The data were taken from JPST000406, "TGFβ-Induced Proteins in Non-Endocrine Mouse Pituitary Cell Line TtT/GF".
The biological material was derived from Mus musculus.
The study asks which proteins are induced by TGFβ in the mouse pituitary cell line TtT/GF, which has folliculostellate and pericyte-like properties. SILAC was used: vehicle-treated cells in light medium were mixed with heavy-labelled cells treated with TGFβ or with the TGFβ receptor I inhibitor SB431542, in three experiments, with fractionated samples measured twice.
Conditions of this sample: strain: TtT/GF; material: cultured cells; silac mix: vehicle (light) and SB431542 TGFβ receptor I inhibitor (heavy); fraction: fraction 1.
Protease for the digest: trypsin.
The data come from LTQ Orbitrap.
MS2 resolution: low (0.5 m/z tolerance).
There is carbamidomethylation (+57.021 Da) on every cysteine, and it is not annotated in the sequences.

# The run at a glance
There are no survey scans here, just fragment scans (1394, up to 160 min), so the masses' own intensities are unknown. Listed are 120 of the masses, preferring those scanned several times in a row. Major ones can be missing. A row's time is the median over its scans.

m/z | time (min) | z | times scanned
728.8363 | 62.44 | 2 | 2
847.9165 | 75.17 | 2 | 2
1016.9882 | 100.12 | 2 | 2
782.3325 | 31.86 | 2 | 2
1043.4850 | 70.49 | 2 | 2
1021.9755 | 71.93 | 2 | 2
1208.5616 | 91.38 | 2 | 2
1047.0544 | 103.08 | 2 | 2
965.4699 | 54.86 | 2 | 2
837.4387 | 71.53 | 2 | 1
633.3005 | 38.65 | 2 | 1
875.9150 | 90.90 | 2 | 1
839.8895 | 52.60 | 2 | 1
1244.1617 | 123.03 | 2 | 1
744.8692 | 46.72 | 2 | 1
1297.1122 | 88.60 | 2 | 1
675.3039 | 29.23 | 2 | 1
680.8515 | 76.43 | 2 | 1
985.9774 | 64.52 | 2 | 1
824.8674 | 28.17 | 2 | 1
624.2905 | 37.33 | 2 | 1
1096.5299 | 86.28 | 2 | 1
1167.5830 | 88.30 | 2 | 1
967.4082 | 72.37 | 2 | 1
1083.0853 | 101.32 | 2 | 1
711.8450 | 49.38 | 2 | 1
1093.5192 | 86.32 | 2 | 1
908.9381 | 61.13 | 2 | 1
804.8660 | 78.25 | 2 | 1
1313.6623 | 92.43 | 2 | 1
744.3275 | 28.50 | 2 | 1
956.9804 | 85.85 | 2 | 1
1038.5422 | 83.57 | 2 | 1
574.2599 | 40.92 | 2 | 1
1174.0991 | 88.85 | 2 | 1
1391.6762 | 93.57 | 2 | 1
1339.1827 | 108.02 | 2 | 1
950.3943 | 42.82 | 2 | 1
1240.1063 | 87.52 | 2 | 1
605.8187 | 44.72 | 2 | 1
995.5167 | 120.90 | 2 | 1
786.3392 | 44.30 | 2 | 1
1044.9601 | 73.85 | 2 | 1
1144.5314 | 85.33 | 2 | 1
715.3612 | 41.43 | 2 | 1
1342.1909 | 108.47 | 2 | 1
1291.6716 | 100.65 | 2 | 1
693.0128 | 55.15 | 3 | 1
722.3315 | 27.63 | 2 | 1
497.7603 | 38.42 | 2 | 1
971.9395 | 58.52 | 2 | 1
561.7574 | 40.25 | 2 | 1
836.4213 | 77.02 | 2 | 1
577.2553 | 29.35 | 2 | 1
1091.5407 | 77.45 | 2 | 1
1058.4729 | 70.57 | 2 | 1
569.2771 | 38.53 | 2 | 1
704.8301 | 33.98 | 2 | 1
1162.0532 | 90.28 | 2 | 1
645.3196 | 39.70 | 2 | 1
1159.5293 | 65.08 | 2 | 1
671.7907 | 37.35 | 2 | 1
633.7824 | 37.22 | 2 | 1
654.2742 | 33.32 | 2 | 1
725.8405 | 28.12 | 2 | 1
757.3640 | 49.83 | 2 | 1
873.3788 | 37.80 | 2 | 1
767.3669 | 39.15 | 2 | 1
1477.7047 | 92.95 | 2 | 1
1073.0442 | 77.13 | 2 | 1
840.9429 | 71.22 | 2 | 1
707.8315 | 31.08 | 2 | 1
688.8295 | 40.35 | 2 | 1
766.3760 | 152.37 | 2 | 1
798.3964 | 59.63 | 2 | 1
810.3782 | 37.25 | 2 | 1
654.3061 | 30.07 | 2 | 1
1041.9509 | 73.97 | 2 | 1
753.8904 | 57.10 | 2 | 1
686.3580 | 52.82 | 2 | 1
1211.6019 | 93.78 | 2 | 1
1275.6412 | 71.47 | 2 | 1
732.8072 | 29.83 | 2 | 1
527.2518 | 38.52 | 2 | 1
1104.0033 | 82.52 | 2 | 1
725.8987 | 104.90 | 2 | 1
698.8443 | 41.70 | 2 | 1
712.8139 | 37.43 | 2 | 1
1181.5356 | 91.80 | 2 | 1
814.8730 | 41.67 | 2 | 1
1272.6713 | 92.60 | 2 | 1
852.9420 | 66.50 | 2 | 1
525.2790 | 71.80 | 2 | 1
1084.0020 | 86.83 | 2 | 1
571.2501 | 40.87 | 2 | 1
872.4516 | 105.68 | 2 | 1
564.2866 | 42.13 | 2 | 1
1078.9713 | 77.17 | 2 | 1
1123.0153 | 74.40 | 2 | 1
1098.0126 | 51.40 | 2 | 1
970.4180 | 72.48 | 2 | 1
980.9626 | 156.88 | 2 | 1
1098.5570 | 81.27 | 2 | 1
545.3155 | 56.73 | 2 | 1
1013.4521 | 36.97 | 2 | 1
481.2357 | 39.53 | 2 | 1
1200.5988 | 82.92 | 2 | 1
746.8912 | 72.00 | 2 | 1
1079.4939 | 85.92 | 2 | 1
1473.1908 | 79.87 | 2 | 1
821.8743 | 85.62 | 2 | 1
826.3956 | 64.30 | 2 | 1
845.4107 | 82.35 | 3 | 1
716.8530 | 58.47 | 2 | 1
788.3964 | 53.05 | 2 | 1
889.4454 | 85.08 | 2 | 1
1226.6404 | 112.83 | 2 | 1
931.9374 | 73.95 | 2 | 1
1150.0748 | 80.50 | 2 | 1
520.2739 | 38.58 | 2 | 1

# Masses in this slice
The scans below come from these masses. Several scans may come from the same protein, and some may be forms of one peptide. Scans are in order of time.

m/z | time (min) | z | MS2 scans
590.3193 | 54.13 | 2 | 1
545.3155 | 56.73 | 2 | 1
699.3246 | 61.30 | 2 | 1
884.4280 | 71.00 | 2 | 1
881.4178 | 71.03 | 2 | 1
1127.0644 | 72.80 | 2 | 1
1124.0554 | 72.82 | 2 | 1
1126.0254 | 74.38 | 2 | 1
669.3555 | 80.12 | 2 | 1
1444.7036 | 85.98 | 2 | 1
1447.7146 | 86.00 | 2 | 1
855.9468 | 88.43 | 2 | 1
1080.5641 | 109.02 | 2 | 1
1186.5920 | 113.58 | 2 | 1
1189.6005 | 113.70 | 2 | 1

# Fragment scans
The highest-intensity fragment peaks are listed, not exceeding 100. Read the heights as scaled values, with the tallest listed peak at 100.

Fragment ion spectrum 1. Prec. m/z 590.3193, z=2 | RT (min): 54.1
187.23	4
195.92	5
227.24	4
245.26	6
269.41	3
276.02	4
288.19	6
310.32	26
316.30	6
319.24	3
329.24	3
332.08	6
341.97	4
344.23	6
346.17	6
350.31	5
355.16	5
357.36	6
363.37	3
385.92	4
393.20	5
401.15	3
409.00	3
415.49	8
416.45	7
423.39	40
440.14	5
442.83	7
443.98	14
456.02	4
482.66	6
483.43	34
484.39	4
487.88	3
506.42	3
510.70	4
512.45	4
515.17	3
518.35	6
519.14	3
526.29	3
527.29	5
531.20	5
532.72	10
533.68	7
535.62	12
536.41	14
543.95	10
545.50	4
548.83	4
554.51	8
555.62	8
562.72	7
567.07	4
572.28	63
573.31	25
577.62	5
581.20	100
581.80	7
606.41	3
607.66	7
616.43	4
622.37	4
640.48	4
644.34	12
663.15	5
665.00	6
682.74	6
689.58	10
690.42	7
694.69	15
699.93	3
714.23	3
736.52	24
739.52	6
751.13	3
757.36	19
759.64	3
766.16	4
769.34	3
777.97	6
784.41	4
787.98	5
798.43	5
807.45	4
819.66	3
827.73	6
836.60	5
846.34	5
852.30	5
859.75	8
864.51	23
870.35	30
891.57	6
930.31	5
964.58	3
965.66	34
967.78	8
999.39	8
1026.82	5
Peptide candidates:
- DVTGAEALLER[Label:13C(6)] | 0.99
Protein: Spectrin alpha chain, non-erythrocytic 1 (Sptan1, P16546)
Matched peaks: a2 (187.23); a3 (288.19); y2 (310.32); b3 (316.30); b4-H2O (355.16); y3 (423.39); y9^2+ (483.43); y10^2+ (532.72); y4 (536.41); precursor-H2O^2+ (581.20); b7 (644.34); y6 (736.52); b8 (757.36); y7 (807.45); y8 (864.51); b9 (870.35); y9 (965.66)

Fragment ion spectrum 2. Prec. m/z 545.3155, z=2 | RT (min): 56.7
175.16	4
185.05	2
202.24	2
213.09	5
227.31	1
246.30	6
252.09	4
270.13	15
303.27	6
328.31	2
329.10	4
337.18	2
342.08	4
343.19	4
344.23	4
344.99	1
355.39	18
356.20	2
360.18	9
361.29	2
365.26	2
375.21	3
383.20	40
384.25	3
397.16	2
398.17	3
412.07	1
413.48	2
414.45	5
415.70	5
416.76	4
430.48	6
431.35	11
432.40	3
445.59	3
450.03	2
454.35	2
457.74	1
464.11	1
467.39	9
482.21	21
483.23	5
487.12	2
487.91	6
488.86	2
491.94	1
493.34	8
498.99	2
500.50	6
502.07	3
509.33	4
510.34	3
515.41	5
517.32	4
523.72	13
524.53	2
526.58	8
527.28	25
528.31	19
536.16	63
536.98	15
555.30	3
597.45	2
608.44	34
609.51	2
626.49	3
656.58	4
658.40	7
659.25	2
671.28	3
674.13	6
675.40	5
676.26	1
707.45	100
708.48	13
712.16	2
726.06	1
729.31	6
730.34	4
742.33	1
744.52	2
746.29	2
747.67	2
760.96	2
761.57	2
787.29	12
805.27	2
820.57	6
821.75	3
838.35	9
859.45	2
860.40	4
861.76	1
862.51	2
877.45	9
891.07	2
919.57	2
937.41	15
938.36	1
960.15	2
Peptide candidates:
- DPGLVDQLVK[Label:13C(6)] | 0.99
Protein: Serine--tRNA ligase, cytoplasmic (Sars1, P26638)
Matched peaks: a2 (185.05); b2 (213.09); b3 (270.13); b4 (383.20); b4 isotope (384.25); b5 (482.21); b5 isotope (483.23); y4 (493.34); precursor-H2O^2+ (536.16); y5 (608.44); y5 isotope (609.51); y6 (707.45); y6 isotope (708.48); y7 (820.57); y7 isotope (821.75); b8 (838.35); y8-H2O (859.45); y8 (877.45); b9-H2O (919.57); b9 (937.41); b9 isotope (938.36)

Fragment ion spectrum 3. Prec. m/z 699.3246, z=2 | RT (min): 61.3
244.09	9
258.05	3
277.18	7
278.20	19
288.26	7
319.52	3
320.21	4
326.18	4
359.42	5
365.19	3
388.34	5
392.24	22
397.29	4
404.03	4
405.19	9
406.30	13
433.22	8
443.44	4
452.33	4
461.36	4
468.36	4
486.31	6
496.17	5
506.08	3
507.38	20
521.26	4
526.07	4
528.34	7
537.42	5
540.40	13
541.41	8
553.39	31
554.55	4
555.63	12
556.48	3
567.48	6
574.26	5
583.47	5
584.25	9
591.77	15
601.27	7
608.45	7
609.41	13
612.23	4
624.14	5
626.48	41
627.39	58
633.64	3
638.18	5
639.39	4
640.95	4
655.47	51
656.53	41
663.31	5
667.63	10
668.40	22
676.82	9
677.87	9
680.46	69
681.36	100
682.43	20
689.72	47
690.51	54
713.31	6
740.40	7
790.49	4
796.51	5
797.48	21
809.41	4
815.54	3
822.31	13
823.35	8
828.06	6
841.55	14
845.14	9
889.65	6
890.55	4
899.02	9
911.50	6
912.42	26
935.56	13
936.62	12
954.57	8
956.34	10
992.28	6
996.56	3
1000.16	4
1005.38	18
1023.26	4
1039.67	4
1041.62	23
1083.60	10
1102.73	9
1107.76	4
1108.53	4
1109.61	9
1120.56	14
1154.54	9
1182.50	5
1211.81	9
Peptide candidates:
- WGLEDEDFQPR[Label:13C(6)] | 0.99
Protein: Endoplasmic reticulum protein SC65 (P3h4, Q8K2B0)
Matched peaks: b2 (244.09); y2 (278.20); y3-H2O (388.34); y3 (406.30); b4-H2O (468.36); b4 (486.31); y8^2+ (521.26); y4 (553.39); y4 isotope (554.55); b5 (601.27); y5 (668.40); precursor-H2O^2+ (690.51); y6 (797.48); y7 (912.42); y8 (1041.62); b9 (1120.56); y9 (1154.54)

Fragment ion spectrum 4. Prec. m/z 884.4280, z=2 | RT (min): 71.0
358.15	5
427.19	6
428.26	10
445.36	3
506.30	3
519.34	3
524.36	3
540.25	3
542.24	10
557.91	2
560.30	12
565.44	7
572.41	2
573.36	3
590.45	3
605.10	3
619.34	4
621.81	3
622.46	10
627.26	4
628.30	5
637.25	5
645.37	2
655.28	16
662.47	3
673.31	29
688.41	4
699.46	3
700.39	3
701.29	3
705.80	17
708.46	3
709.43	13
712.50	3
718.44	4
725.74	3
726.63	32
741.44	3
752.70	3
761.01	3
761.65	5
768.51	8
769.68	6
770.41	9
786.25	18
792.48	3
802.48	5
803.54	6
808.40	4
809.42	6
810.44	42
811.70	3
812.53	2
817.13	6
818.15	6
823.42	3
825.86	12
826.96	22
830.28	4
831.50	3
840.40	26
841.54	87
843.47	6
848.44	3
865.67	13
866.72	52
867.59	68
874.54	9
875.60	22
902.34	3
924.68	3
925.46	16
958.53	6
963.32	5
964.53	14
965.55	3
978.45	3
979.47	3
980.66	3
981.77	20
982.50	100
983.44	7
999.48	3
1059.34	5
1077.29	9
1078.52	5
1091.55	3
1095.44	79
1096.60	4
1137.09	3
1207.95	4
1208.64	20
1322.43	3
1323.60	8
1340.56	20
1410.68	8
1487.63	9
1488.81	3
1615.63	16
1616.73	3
Peptide candidates:
- DLESDIIGDTSGHFQK[Label:13C(6)] | 0.99
Protein: Annexin A6 (Anxa6, P14824)
Matched peaks: b3 (358.15); b4-H2O (427.19); y3 (428.26); b5-H2O (542.24); b5 (560.30); y4 (565.44); y5 (622.46); a6 (645.37); b6-H2O (655.28); b6 (673.31); y13^2+ (705.80); y6 (709.43); b7-H2O (768.51); y14^2+ (770.41); b7 (786.25); y7-H2O (792.48); y7 (810.44); y15^2+ (826.96); b8 (843.47); precursor-H2O^2+ (875.60); y8 (925.46); b9 (958.53); y9-H2O (964.53); y9-H2O isotope (965.55); y9 (982.50); y9 isotope (983.44); y10 (1095.44); y10 isotope (1096.60); y11 (1208.64); b13 (1340.56); y13 (1410.68); b14 (1487.63); b14 isotope (1488.81); b15 (1615.63); b15 isotope (1616.73)

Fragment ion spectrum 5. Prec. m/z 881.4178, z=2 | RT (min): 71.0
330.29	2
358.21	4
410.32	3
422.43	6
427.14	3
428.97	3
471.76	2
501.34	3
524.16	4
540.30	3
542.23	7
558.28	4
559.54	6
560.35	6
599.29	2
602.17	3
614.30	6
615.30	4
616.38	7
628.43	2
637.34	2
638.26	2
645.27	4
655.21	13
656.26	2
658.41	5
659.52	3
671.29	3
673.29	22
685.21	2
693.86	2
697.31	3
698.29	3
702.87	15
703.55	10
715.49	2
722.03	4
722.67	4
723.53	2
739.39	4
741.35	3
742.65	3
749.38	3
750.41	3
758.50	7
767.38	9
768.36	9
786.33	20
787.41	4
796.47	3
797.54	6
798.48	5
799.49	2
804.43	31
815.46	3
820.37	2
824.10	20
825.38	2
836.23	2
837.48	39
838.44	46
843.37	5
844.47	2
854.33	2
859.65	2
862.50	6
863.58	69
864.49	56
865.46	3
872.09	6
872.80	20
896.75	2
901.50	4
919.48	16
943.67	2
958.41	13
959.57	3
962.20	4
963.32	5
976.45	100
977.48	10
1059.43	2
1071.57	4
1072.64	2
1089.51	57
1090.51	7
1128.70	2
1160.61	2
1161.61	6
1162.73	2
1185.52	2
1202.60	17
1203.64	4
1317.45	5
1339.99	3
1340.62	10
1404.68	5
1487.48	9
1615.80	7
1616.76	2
Relative to scan 4, this peptide measures about 6.02 Da lighter. Shared peaks include that scan's b5, b6, b7, b8, b9, b13, b14 and b15. Shifted by that mass: that scan's y5 to 616.38, y7 to 804.43, y8 to 919.48, y9 to 976.45, y10 to 1089.51.
Peptide candidates:
- DLESDIIGDTSGHFQK | 0.99
Protein: Annexin A6 (Anxa6, P14824)
Matched peaks: b3 (358.21); b4-H2O (427.14); b5 (560.35); y5-NH3 (599.29); y5 (616.38); a6 (645.27); b6-H2O (655.21); b6-H2O isotope (656.26); b6 (673.29); y13^2+ (702.87); y14^2+ (767.38); b7-H2O (768.36); b7 (786.33); y7 (804.43); y15^2+ (824.10); b8-H2O (825.38); b8 (843.37); b8 isotope (844.47); y8-H2O (901.50); y8 (919.48); b9 (958.41); b9 isotope (959.57); y9 (976.45); y9 isotope (977.48); b10 (1059.43); y10-H2O (1071.57); y10-H2O isotope (1072.64); y10 (1089.51); y10 isotope (1090.51); y11 (1202.60); b13 (1340.62); y13 (1404.68); b14 (1487.48); b15 (1615.80); b15 isotope (1616.76)

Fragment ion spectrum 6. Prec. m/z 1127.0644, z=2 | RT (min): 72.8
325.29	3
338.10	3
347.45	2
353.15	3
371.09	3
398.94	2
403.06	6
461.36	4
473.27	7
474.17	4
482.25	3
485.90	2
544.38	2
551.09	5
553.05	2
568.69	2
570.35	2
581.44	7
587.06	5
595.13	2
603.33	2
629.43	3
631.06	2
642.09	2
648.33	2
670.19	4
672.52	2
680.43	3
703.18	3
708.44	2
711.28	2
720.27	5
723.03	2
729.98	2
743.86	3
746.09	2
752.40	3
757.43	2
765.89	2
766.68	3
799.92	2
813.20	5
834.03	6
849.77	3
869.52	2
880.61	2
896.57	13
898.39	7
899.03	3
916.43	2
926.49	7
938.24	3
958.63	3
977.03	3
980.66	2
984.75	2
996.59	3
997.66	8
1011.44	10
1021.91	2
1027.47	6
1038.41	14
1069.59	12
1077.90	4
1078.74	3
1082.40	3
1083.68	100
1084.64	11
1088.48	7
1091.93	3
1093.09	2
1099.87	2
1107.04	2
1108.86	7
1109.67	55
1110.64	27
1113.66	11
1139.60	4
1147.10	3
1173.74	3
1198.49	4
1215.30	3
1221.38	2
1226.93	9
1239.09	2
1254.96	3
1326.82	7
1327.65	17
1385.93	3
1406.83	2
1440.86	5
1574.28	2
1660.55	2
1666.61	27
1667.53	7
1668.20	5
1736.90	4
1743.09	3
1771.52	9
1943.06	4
Peptide candidates:
- AEEQEPELTSTPNFVVEVTK[Label:13C(6)] | 0.99
Protein: Complement component 1 Q subcomponent-binding protein, mitochondrial (C1qbp, Q8R5L1)
Matched peaks: y3 (353.15); y4 (482.25); y5 (581.44); b5 (587.06); y6 (680.43); b7 (813.20); y15^2+ (834.03); b8 (926.49); b9 (1027.47); y9 (1038.41); y10 (1139.60); b11-NH3 (1198.49); y11 (1226.93); y12 (1327.65); y13 (1440.86); y15 (1666.61); y15 isotope (1667.53); b16 (1771.52)

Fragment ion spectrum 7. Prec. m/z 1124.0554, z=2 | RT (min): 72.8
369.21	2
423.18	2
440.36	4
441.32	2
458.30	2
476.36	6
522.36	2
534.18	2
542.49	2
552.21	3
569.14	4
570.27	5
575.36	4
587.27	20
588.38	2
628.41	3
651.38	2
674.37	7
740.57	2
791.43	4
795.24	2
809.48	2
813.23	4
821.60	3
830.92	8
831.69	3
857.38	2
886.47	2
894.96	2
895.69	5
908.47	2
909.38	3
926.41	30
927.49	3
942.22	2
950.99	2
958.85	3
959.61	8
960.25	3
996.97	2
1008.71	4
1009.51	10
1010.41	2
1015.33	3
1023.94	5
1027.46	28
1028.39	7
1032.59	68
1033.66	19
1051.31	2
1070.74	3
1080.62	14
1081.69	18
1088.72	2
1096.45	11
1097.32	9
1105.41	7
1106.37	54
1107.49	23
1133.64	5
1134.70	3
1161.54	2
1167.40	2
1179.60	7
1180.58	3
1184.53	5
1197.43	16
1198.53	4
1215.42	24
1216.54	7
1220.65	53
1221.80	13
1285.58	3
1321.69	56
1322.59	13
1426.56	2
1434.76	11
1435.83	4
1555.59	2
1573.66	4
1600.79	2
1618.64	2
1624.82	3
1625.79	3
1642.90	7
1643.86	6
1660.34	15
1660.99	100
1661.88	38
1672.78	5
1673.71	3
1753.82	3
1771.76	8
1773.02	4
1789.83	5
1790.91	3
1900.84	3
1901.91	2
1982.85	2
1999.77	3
Relative to scan 6, the neutral mass is about 6.02 Da lighter. Recurring here: scan 6's b5, b7, b8, b9 and b16. Shifted by that mass: that scan's y4 to 476.36, y5 to 575.36, y6 to 674.37, y9 to 1032.59, y10 to 1133.64.
Peptide candidates:
- AEEQEPELTSTPNFVVEVTK | 0.99
Protein: Complement component 1 Q subcomponent-binding protein, mitochondrial (C1qbp, Q8R5L1)
Matched peaks: y4 (476.36); b5-H2O (569.14); b5-NH3 (570.27); y5 (575.36); b5 (587.27); b5 isotope (588.38); y6 (674.37); b7 (813.23); y7 (821.60); y15^2+ (830.92); y16^2+ (895.69); b8-H2O (908.47); b8-NH3 (909.38); b8 (926.41); b8 isotope (927.49); y17^2+ (959.61); b9-H2O (1009.51); y18^2+ (1023.94); b9 (1027.46); b9 isotope (1028.39); y9 (1032.59); y9 isotope (1033.66); b10-H2O (1096.45); b10-H2O isotope (1097.32); y10 (1133.64); y10 isotope (1134.70); b11-H2O (1197.43); b11 (1215.42); b11 isotope (1216.54); y11 (1220.65); y11 isotope (1221.80); y12 (1321.69); y12 isotope (1322.59); y13 (1434.76); y13 isotope (1435.83); b14 (1573.66); y15-H2O (1642.90); y15 (1660.99); y15 isotope (1661.88); b15 (1672.78); b15 isotope (1673.71); b16-H2O (1753.82); b16 (1771.76); y16 (1789.83); y16 isotope (1790.91); b17 (1900.84); b17 isotope (1901.91); b18-NH3 (1982.85)

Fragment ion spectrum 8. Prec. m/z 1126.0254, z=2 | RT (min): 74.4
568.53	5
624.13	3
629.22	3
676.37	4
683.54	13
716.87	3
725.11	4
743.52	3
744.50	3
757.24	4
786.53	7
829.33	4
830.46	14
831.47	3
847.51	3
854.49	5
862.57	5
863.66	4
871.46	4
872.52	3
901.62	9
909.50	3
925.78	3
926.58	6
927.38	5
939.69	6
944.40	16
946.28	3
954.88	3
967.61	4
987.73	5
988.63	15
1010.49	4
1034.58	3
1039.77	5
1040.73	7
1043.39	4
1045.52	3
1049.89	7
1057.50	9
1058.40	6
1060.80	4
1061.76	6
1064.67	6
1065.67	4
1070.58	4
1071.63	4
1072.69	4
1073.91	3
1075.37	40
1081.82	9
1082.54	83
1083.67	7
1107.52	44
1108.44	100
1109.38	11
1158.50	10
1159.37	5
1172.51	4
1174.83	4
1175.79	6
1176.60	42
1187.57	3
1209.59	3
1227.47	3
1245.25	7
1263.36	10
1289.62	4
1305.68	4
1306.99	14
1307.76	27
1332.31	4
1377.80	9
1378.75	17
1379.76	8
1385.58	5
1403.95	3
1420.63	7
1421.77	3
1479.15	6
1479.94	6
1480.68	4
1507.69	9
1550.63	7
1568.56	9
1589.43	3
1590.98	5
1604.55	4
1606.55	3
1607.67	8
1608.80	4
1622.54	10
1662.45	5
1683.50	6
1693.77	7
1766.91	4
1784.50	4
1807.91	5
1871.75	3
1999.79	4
Peptide candidates:
- DLNSQADSLMTSSAFDTSQVK[Label:13C(6)] | 0.99
Protein: Spectrin alpha chain, non-erythrocytic 1 (Sptan1, P16546)
Matched peaks: b6 (629.22); y6 (683.54); y7 (830.46); y8 (901.62); b9 (944.40); y9 (988.63); b10-H2O or y10-H2O (1057.50); y10 or b10 (1075.37); b11-H2O or y11-H2O (1158.50); y11 (1176.60); b12 (1263.36); y12-H2O (1289.62); y12 (1307.76); y13 (1420.63); y14 (1507.69); b15-H2O (1550.63); b15 (1568.56); y15 (1622.54); y16 (1693.77); b18 (1871.75); b19 (1999.79)

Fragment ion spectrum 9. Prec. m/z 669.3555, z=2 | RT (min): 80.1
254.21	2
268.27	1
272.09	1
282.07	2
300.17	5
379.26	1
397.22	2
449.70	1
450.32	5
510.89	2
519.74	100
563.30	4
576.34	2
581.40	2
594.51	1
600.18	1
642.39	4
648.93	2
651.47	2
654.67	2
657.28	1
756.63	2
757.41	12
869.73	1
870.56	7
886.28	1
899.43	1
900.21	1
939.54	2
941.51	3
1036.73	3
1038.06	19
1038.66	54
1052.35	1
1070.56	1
Peptide candidates:
- EGIPALDNFLDK[Label:13C(6)] | 0.99
Protein: Elongation factor 2 (Eef2, P58252)
Matched peaks: b3 (300.17); b4 (397.22); b5-H2O (450.32); y9^2+ (519.74); b6-H2O (563.30); y10^2+ (576.34); b6 (581.40); y5 (642.39); y6 (757.41); y7 (870.56); y8 (941.51); y9 (1038.66); b10 (1070.56)

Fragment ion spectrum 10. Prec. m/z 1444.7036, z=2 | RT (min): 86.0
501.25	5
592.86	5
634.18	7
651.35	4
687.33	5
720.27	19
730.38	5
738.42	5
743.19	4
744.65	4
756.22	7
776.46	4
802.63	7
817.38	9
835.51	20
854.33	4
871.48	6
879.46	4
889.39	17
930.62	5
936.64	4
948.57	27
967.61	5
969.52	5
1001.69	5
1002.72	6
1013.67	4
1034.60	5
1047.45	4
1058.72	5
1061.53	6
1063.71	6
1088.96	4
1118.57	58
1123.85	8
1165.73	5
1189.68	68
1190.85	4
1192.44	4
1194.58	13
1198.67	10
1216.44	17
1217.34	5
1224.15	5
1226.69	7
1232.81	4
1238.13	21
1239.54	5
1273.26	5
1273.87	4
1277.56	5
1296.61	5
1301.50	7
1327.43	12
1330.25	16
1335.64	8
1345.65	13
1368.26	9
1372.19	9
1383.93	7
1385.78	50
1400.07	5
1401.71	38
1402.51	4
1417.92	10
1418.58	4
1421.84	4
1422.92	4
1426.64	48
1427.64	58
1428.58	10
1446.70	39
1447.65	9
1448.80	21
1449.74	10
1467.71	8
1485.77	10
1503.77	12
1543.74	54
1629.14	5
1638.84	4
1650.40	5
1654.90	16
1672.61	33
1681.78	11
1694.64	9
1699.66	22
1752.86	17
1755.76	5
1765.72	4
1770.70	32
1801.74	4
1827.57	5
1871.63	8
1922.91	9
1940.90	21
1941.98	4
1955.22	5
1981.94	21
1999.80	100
Peptide candidates:
- TQLASWSDPTEETGPVAGILDTETLEK | 0.99
Protein: Plectin (Plec, Q9QXS1)
Matched peaks: b5 (501.25); b6 (687.33); y6 (720.27); b7-H2O (756.22); y7-H2O (817.38); y7 (835.51); b8-H2O (871.48); b8 (889.39); y8 (948.57); b9-NH3 (969.52); y9 (1061.53); y10 (1118.57); y11 (1189.68); y11 isotope (1190.85); y22^2+ (1194.58); b11-H2O (1198.67); b11 (1216.44); b11 isotope (1217.34); y23^2+ (1238.13); b12-H2O (1327.43); y25^2+ (1330.25); b12 (1345.65); y13 (1385.78); a13 (1418.58); b13 (1446.70); b13 isotope (1447.65); b14-H2O (1485.77); b14 (1503.77); y15 (1543.74); y16-H2O (1654.90); y16 (1672.61); b16-H2O (1681.78); b16 (1699.66); b17-H2O (1752.86); b17 (1770.70); y17 (1801.74); b19-H2O (1922.91); b19 (1940.90); b19 isotope (1941.98); y19-H2O (1981.94); y19 (1999.80)

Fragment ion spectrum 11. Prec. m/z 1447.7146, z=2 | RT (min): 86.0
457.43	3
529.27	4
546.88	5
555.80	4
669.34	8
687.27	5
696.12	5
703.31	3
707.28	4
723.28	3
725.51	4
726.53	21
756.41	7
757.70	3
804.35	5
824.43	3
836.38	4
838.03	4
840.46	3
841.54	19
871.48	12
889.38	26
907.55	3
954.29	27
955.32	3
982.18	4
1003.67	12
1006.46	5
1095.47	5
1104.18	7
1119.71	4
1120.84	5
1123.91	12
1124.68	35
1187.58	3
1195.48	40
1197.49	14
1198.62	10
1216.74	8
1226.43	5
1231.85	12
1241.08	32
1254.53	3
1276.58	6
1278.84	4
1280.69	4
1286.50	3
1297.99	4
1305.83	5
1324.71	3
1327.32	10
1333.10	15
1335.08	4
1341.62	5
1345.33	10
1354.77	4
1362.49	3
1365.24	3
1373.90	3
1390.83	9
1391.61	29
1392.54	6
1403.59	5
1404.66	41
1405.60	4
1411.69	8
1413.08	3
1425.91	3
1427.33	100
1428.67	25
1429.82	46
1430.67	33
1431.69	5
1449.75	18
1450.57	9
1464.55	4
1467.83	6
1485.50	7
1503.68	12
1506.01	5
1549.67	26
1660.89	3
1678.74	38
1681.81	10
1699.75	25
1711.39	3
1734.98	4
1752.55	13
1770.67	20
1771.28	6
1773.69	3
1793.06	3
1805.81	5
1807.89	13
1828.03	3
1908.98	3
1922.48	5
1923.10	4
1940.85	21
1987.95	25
Compared with scan 10, the neutral mass is about 6.02 Da heavier. The peaks in common include scan 10's b6, b8, b12, b14, b16, b17 and b19. Shifted by that mass: that scan's y6 to 726.53, y7 to 841.54, y8 to 954.29, y10 to 1124.68, y11 to 1195.48.
Peptide candidates:
- TQLASWSDPTEETGPVAGILDTETLEK[Label:13C(6)] | 0.99
Protein: Plectin (Plec, Q9QXS1)
Matched peaks: b6-H2O (669.34); b6 (687.27); y6 (726.53); b7-H2O (756.41); y7-NH3 (824.43); y7 (841.54); b8-H2O (871.48); b8 (889.38); y8 (954.29); y8 isotope (955.32); y19^2+ (1003.67); y10 (1124.68); y11 (1195.48); y22^2+ (1197.49); y23^2+ (1241.08); b12-H2O (1327.32); y25^2+ (1333.10); b12 (1345.33); y13 (1391.61); y13 isotope (1392.54); b13-H2O (1428.67); b14-H2O (1485.50); b14 (1503.68); y15 (1549.67); y16-H2O (1660.89); y16 (1678.74); b16-H2O (1681.81); b16 (1699.75); b17-H2O (1752.55); b17 (1770.67); y17 (1807.89); y18 (1908.98); b19 (1940.85); y19-H2O (1987.95)

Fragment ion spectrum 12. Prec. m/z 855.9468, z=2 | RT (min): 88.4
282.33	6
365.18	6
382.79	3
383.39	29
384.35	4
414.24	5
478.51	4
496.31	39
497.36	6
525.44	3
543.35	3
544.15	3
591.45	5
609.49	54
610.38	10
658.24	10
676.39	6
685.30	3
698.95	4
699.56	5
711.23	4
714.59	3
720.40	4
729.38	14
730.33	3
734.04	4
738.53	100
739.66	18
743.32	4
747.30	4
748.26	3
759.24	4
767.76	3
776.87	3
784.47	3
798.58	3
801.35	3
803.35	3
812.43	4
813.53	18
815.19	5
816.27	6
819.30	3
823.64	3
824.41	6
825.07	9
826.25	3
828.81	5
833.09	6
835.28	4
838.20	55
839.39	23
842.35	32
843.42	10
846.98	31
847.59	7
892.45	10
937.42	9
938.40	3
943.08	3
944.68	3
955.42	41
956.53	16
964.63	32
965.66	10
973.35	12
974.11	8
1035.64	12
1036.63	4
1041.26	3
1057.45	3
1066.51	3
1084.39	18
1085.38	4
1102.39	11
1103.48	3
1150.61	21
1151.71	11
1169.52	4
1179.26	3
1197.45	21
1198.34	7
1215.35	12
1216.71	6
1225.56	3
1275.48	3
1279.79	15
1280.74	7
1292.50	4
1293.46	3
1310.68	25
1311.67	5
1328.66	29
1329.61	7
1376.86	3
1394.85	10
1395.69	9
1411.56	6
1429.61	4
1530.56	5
Peptide candidates:
- GTGTDEDALIEILTTR[Label:13C(6)] | 0.99
Protein: Annexin A3 (Anxa3, O35639)
Matched peaks: y2 (282.33); y3-H2O (365.18); y3 (383.39); y3 isotope (384.35); b5-H2O (414.24); y4 (496.31); y4 isotope (497.36); y5-H2O (591.45); y5 (609.49); y5 isotope (610.38); b7-H2O (658.24); b7 (676.39); y6-H2O (720.40); b8-H2O (729.38); b8-H2O isotope (730.33); y6 (738.53); y6 isotope (739.66); b8 (747.30); b9-H2O (842.35); b9-H2O isotope (843.42); precursor-H2O^2+ (846.98); b10-H2O (955.42); b10-H2O isotope (956.53); y8 (964.63); y8 isotope (965.66); b10 (973.35); y9 (1035.64); y9 isotope (1036.63); b11-H2O (1084.39); b11-H2O isotope (1085.38); b11 (1102.39); b11 isotope (1103.48); y10 (1150.61); y10 isotope (1151.71); b12-H2O (1197.45); b12-H2O isotope (1198.34); b12 (1215.35); y11 (1279.79); y11 isotope (1280.74); b13-H2O (1310.68); b13-H2O isotope (1311.67); b13 (1328.66); b13 isotope (1329.61); y12-H2O (1376.86); y12 (1394.85); y12 isotope (1395.69); b14 (1429.61)

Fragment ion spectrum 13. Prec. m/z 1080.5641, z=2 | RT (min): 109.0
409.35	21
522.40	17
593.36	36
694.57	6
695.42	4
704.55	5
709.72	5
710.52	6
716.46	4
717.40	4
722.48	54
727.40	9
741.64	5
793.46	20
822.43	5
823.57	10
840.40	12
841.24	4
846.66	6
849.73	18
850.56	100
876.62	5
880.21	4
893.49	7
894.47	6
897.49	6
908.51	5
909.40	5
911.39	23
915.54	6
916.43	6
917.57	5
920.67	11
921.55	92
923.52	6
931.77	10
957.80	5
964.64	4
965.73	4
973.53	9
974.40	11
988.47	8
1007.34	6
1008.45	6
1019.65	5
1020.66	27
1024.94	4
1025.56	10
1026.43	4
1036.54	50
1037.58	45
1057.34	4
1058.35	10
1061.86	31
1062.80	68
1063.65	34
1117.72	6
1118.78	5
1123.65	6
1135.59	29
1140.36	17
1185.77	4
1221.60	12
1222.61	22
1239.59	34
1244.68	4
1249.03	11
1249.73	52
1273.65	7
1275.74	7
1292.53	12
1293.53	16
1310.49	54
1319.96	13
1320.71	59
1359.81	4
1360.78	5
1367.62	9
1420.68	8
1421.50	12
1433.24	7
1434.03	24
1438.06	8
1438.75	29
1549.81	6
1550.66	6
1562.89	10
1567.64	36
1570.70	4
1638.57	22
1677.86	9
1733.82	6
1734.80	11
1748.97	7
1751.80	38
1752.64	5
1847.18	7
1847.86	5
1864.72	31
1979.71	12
Peptide candidates:
- ALINADELANDVAGAEALLDR[Label:13C(6)] | 0.99
Protein: Spectrin alpha chain, non-erythrocytic 1 (Sptan1, P16546)
Matched peaks: y3 (409.35); y4 (522.40); y5 (593.36); y6-H2O (704.55); b7-NH3 (710.52); y6 (722.48); b7 (727.40); y7 (793.46); b8-H2O (822.43); b8-NH3 (823.57); b8 (840.40); b8 isotope (841.24); y8 (850.56); b9-H2O (893.49); b9 (911.39); y9 (921.55); y19^2+ (988.47); b10-NH3 (1008.45); y10 (1020.66); b10 (1025.56); b10 isotope (1026.43); y11-H2O (1117.72); y11-H2O isotope (1118.78); b11-NH3 (1123.65); y11 (1135.59); b11 (1140.36); b12-H2O (1221.60); b12-NH3 (1222.61); b12 (1239.59); y12 (1249.73); b13-H2O (1292.53); b13-NH3 (1293.53); b13 (1310.49); y13 (1320.71); b14 (1367.62); b15-H2O (1420.68); y14 (1434.03); b15 (1438.75); b16-H2O (1549.81); y15 (1562.89); b16 (1567.64); b17 (1638.57); y16 (1677.86); b18-H2O (1733.82); b18-NH3 (1734.80); y17 (1748.97); b18 (1751.80); b18 isotope (1752.64); b19-NH3 (1847.86)

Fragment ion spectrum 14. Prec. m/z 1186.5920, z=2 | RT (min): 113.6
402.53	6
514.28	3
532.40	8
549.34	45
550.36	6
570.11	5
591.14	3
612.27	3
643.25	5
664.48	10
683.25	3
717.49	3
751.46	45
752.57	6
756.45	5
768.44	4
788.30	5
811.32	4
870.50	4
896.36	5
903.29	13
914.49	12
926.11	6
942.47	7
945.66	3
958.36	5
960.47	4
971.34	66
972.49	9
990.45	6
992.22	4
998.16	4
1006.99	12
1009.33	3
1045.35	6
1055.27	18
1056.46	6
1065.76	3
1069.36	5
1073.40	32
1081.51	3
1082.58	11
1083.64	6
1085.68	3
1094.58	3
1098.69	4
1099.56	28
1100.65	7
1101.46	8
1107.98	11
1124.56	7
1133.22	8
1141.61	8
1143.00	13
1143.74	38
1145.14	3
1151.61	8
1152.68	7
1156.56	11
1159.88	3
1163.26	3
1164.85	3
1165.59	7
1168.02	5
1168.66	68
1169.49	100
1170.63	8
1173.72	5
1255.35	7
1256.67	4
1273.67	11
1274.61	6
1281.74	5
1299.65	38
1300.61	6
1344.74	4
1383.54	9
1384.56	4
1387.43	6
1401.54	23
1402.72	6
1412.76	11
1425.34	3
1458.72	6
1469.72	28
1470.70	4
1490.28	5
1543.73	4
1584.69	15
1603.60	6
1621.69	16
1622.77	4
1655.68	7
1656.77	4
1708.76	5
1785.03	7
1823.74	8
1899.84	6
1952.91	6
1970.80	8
Peptide candidates:
- FLVLDEADGLLSQGYSDFINR | 0.98
Protein: ATP-dependent RNA helicase DDX1 (Ddx1, Q91VR5)
Matched peaks: y4 (549.34); y4 isotope (550.36); y5 (664.48); b6 (717.49); y6 (751.46); y6 isotope (752.57); b7 (788.30); y7-H2O (896.36); b8 (903.29); y7 (914.49); b9-H2O (942.47); b9 (960.47); y8 (971.34); y8 isotope (972.49); y18^2+ (1006.99); b10 (1073.40); y9-H2O (1081.51); y9-NH3 (1082.58); y9-NH3 isotope (1083.64); y9 (1099.56); y9 isotope (1100.65); b11-H2O (1168.66); y10-NH3 (1169.49); y10-NH3 isotope (1170.63); b12 (1273.67); b12 isotope (1274.61); y11-H2O (1281.74); y11 (1299.65); y11 isotope (1300.61); b13-H2O (1383.54); b13 (1401.54); b13 isotope (1402.72); y12 (1412.76); b14 (1458.72); y13 (1469.72); y13 isotope (1470.70); y14 (1584.69); b15 (1621.69); b15 isotope (1622.77); y15 (1655.68); y15 isotope (1656.77); b16 (1708.76); y16 (1785.03); b17 (1823.74); y17 (1899.84); b18-H2O (1952.91); b18 (1970.80)

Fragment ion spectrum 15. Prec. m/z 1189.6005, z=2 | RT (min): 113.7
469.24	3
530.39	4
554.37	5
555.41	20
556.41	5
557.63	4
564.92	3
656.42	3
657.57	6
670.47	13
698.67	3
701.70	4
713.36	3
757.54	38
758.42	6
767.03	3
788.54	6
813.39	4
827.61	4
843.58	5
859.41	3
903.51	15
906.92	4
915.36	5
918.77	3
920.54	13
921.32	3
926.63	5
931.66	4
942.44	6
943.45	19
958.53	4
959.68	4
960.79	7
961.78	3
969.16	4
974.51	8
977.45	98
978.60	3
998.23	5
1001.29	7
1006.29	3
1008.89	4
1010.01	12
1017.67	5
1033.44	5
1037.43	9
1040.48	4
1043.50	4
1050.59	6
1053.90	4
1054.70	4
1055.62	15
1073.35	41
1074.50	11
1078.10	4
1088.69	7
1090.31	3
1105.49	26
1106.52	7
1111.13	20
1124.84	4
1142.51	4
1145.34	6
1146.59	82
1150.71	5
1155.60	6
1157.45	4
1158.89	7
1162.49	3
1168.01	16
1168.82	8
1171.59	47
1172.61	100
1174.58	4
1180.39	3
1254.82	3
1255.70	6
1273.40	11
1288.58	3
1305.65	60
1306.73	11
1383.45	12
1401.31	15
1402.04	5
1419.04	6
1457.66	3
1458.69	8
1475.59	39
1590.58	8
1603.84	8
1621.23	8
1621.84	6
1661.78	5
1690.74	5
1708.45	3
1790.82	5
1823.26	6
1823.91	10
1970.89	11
Against scan 14, the neutral mass is about 6.02 Da heavier. The peaks in common include that scan's b7, b8, b10, b12, b15, b17 and b18. Moved by the same mass: scan 14's y4 to 555.41, y5 to 670.47, y6 to 757.54, y7 to 920.54, y8 to 977.45.
Peptide candidates:
- FLVLDEADGLLSQGYSDFINR[Label:13C(6)] | 0.99
Protein: ATP-dependent RNA helicase DDX1 (Ddx1, Q91VR5)
Matched peaks: y4 (555.41); y4 isotope (556.41); y5 (670.47); y6 (757.54); y6 isotope (758.42); b7 (788.54); b8 (903.51); y7 (920.54); b9-H2O (942.44); b9-NH3 (943.45); y8 (977.45); y8 isotope (978.60); y18^2+ (1010.01); b10-H2O (1055.62); b10 (1073.35); b10 isotope (1074.50); y9 (1105.49); y9 isotope (1106.52); y10-H2O (1174.58); b12-H2O (1255.70); b12 (1273.40); y11-NH3 (1288.58); y11 (1305.65); y11 isotope (1306.73); y13-H2O (1457.66); y13 (1475.59); y14 (1590.58); b15-H2O (1603.84); b15 (1621.84); y15 (1661.78); b16-H2O (1690.74); y16 (1790.82); b17 (1823.91); b18 (1970.89)

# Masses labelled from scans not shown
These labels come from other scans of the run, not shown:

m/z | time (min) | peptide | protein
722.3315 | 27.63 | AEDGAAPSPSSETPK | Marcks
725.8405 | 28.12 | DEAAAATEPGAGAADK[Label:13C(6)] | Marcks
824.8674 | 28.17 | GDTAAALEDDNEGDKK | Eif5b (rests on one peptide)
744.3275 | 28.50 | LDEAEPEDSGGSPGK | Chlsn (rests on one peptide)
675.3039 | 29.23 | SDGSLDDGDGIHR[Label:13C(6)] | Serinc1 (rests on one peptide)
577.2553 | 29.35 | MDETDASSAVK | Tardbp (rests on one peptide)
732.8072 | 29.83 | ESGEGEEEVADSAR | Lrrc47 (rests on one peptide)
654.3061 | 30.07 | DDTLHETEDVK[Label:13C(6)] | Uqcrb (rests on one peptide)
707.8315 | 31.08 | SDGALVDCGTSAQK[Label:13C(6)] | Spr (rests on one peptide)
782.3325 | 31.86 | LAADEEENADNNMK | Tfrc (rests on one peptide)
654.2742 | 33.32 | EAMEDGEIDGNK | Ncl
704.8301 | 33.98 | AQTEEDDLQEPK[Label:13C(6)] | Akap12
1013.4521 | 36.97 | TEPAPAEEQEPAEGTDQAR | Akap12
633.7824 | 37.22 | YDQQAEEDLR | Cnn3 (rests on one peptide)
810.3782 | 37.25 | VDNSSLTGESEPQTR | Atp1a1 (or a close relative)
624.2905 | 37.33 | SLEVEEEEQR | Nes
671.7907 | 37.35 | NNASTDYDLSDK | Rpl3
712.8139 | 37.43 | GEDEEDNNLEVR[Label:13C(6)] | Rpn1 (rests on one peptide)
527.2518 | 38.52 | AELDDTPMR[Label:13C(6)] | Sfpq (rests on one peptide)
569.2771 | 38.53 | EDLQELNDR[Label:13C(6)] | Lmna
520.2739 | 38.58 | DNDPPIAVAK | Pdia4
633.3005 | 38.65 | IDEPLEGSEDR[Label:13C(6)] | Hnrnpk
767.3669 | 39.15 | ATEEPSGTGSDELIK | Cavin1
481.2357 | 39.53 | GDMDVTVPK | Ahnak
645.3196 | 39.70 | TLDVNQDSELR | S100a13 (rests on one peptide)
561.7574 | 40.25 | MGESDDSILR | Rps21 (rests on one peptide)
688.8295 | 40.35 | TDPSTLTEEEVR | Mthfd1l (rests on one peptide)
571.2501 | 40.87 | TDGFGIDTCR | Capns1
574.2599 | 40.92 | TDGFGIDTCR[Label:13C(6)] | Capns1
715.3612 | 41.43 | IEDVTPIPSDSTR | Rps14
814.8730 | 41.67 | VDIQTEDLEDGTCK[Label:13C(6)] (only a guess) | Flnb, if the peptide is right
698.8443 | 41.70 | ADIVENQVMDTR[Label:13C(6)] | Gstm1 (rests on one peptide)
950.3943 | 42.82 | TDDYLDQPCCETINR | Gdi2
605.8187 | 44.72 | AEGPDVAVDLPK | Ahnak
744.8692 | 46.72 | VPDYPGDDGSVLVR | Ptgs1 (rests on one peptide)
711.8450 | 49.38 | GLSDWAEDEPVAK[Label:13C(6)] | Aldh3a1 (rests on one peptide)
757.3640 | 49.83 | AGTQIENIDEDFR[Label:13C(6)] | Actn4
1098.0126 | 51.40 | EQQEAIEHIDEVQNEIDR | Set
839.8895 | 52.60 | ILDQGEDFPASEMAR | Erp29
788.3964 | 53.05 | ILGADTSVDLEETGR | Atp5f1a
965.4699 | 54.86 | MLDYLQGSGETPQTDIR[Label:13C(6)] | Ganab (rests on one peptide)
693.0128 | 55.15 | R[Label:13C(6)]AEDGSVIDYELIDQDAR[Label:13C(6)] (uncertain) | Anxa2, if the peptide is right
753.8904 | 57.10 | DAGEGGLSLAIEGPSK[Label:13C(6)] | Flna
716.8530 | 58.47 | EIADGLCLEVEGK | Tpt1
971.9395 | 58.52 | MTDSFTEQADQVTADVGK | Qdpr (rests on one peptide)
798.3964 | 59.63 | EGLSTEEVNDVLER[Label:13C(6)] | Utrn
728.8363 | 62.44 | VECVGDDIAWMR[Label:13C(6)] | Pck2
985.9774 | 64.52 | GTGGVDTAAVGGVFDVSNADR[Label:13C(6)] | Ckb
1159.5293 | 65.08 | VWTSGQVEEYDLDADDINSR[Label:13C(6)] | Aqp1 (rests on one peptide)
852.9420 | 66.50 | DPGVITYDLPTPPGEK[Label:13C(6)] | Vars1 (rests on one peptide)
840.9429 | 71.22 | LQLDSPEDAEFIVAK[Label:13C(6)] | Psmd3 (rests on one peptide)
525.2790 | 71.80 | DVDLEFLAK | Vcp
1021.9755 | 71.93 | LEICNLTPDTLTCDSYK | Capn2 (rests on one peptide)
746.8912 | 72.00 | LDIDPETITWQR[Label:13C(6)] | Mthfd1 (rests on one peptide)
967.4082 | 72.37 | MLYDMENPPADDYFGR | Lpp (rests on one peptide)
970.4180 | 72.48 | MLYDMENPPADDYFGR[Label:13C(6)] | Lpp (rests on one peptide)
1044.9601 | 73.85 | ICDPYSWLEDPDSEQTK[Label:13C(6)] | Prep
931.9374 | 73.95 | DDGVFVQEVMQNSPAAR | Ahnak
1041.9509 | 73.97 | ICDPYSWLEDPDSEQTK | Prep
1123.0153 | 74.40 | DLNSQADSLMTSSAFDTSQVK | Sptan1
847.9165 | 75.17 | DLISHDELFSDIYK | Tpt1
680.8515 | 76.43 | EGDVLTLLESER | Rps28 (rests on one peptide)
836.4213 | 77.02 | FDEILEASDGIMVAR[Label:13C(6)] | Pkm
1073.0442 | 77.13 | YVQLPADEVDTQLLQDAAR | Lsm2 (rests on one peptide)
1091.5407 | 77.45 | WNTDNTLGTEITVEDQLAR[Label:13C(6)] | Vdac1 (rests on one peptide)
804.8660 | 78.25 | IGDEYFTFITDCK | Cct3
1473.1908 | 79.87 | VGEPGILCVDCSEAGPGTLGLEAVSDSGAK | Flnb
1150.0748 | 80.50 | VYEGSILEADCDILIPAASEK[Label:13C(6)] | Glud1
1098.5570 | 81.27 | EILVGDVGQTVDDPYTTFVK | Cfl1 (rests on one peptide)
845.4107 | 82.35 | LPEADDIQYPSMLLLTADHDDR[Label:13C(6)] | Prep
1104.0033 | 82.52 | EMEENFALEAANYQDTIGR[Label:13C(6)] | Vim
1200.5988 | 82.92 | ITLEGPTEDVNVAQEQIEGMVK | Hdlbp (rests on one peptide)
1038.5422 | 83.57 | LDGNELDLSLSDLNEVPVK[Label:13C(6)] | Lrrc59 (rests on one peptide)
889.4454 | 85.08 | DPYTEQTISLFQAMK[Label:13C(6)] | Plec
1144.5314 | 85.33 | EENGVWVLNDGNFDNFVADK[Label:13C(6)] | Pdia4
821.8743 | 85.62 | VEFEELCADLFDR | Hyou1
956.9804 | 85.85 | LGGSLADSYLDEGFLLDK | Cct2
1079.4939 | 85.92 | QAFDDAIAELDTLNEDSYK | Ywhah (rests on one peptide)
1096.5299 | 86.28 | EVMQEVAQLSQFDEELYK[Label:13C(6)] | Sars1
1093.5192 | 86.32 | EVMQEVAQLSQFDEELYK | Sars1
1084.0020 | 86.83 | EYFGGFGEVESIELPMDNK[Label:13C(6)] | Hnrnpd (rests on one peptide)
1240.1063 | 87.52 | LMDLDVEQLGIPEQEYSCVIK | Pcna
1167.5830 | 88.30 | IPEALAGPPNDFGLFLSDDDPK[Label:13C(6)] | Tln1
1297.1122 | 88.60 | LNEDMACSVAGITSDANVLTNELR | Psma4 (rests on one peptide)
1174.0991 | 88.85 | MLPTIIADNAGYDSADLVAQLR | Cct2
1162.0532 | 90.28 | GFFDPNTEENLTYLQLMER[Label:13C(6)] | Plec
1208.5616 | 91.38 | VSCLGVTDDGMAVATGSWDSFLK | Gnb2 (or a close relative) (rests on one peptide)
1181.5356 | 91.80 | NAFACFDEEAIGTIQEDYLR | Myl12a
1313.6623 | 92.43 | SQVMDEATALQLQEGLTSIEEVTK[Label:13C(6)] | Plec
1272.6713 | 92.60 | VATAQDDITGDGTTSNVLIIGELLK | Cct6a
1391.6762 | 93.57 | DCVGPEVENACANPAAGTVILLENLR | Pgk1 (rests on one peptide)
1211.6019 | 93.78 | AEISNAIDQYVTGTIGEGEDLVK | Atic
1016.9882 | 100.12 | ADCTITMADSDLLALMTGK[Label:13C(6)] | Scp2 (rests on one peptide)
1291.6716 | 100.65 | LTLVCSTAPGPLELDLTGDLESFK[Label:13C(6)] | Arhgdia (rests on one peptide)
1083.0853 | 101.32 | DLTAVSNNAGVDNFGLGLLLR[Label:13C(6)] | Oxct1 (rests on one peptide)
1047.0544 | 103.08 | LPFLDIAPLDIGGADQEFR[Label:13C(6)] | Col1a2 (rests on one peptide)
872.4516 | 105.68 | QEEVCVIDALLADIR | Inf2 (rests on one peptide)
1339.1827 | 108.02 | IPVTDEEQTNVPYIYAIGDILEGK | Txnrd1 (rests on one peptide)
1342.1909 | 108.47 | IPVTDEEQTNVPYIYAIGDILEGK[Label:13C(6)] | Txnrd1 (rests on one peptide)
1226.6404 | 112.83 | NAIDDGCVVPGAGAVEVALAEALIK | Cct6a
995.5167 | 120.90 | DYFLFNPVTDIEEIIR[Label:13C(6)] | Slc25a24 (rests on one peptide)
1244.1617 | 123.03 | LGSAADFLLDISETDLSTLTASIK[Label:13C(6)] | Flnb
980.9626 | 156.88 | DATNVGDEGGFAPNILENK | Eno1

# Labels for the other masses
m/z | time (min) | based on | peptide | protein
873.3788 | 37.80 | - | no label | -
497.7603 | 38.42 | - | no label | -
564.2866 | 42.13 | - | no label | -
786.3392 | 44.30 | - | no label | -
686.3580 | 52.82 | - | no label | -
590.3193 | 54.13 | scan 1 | DVTGAEALLER[Label:13C(6)] | Sptan1
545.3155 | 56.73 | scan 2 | DPGLVDQLVK[Label:13C(6)] | Sars1
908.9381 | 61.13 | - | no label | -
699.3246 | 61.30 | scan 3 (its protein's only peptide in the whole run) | WGLEDEDFQPR[Label:13C(6)] | P3h4 (rests on one peptide)
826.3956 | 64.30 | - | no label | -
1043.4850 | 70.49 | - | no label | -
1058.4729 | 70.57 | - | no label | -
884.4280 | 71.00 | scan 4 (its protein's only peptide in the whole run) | DLESDIIGDTSGHFQK[Label:13C(6)] | Anxa6 (rests on one peptide)
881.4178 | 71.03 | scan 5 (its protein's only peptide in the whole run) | DLESDIIGDTSGHFQK | Anxa6 (rests on one peptide)
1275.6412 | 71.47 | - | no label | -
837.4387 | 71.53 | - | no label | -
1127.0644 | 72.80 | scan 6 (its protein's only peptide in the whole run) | AEEQEPELTSTPNFVVEVTK[Label:13C(6)] | C1qbp (rests on one peptide)
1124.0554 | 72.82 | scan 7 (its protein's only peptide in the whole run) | AEEQEPELTSTPNFVVEVTK | C1qbp (rests on one peptide)
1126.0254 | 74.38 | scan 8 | DLNSQADSLMTSSAFDTSQVK[Label:13C(6)] | Sptan1
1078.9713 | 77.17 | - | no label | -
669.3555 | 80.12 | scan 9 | EGIPALDNFLDK[Label:13C(6)] | Eef2
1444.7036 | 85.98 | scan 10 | TQLASWSDPTEETGPVAGILDTETLEK | Plec
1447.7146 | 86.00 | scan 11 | TQLASWSDPTEETGPVAGILDTETLEK[Label:13C(6)] | Plec
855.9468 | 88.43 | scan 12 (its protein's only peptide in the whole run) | GTGTDEDALIEILTTR[Label:13C(6)] | Anxa3 (rests on one peptide)
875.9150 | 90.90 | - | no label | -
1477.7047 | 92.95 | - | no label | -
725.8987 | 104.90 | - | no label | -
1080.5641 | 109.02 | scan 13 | ALINADELANDVAGAEALLDR[Label:13C(6)] | Sptan1
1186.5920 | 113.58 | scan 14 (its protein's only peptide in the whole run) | FLVLDEADGLLSQGYSDFINR | Ddx1 (rests on one peptide)
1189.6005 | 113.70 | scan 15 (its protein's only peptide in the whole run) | FLVLDEADGLLSQGYSDFINR[Label:13C(6)] | Ddx1 (rests on one peptide)
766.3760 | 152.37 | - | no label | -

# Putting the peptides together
- Scans 1, 8 and 13: 3 peptides of Spectrin alpha chain, non-erythrocytic 1 (Sptan1, P16546). These scans cover residues 382-402, 1370-1380 and 1716-1736 of its 2472 residues.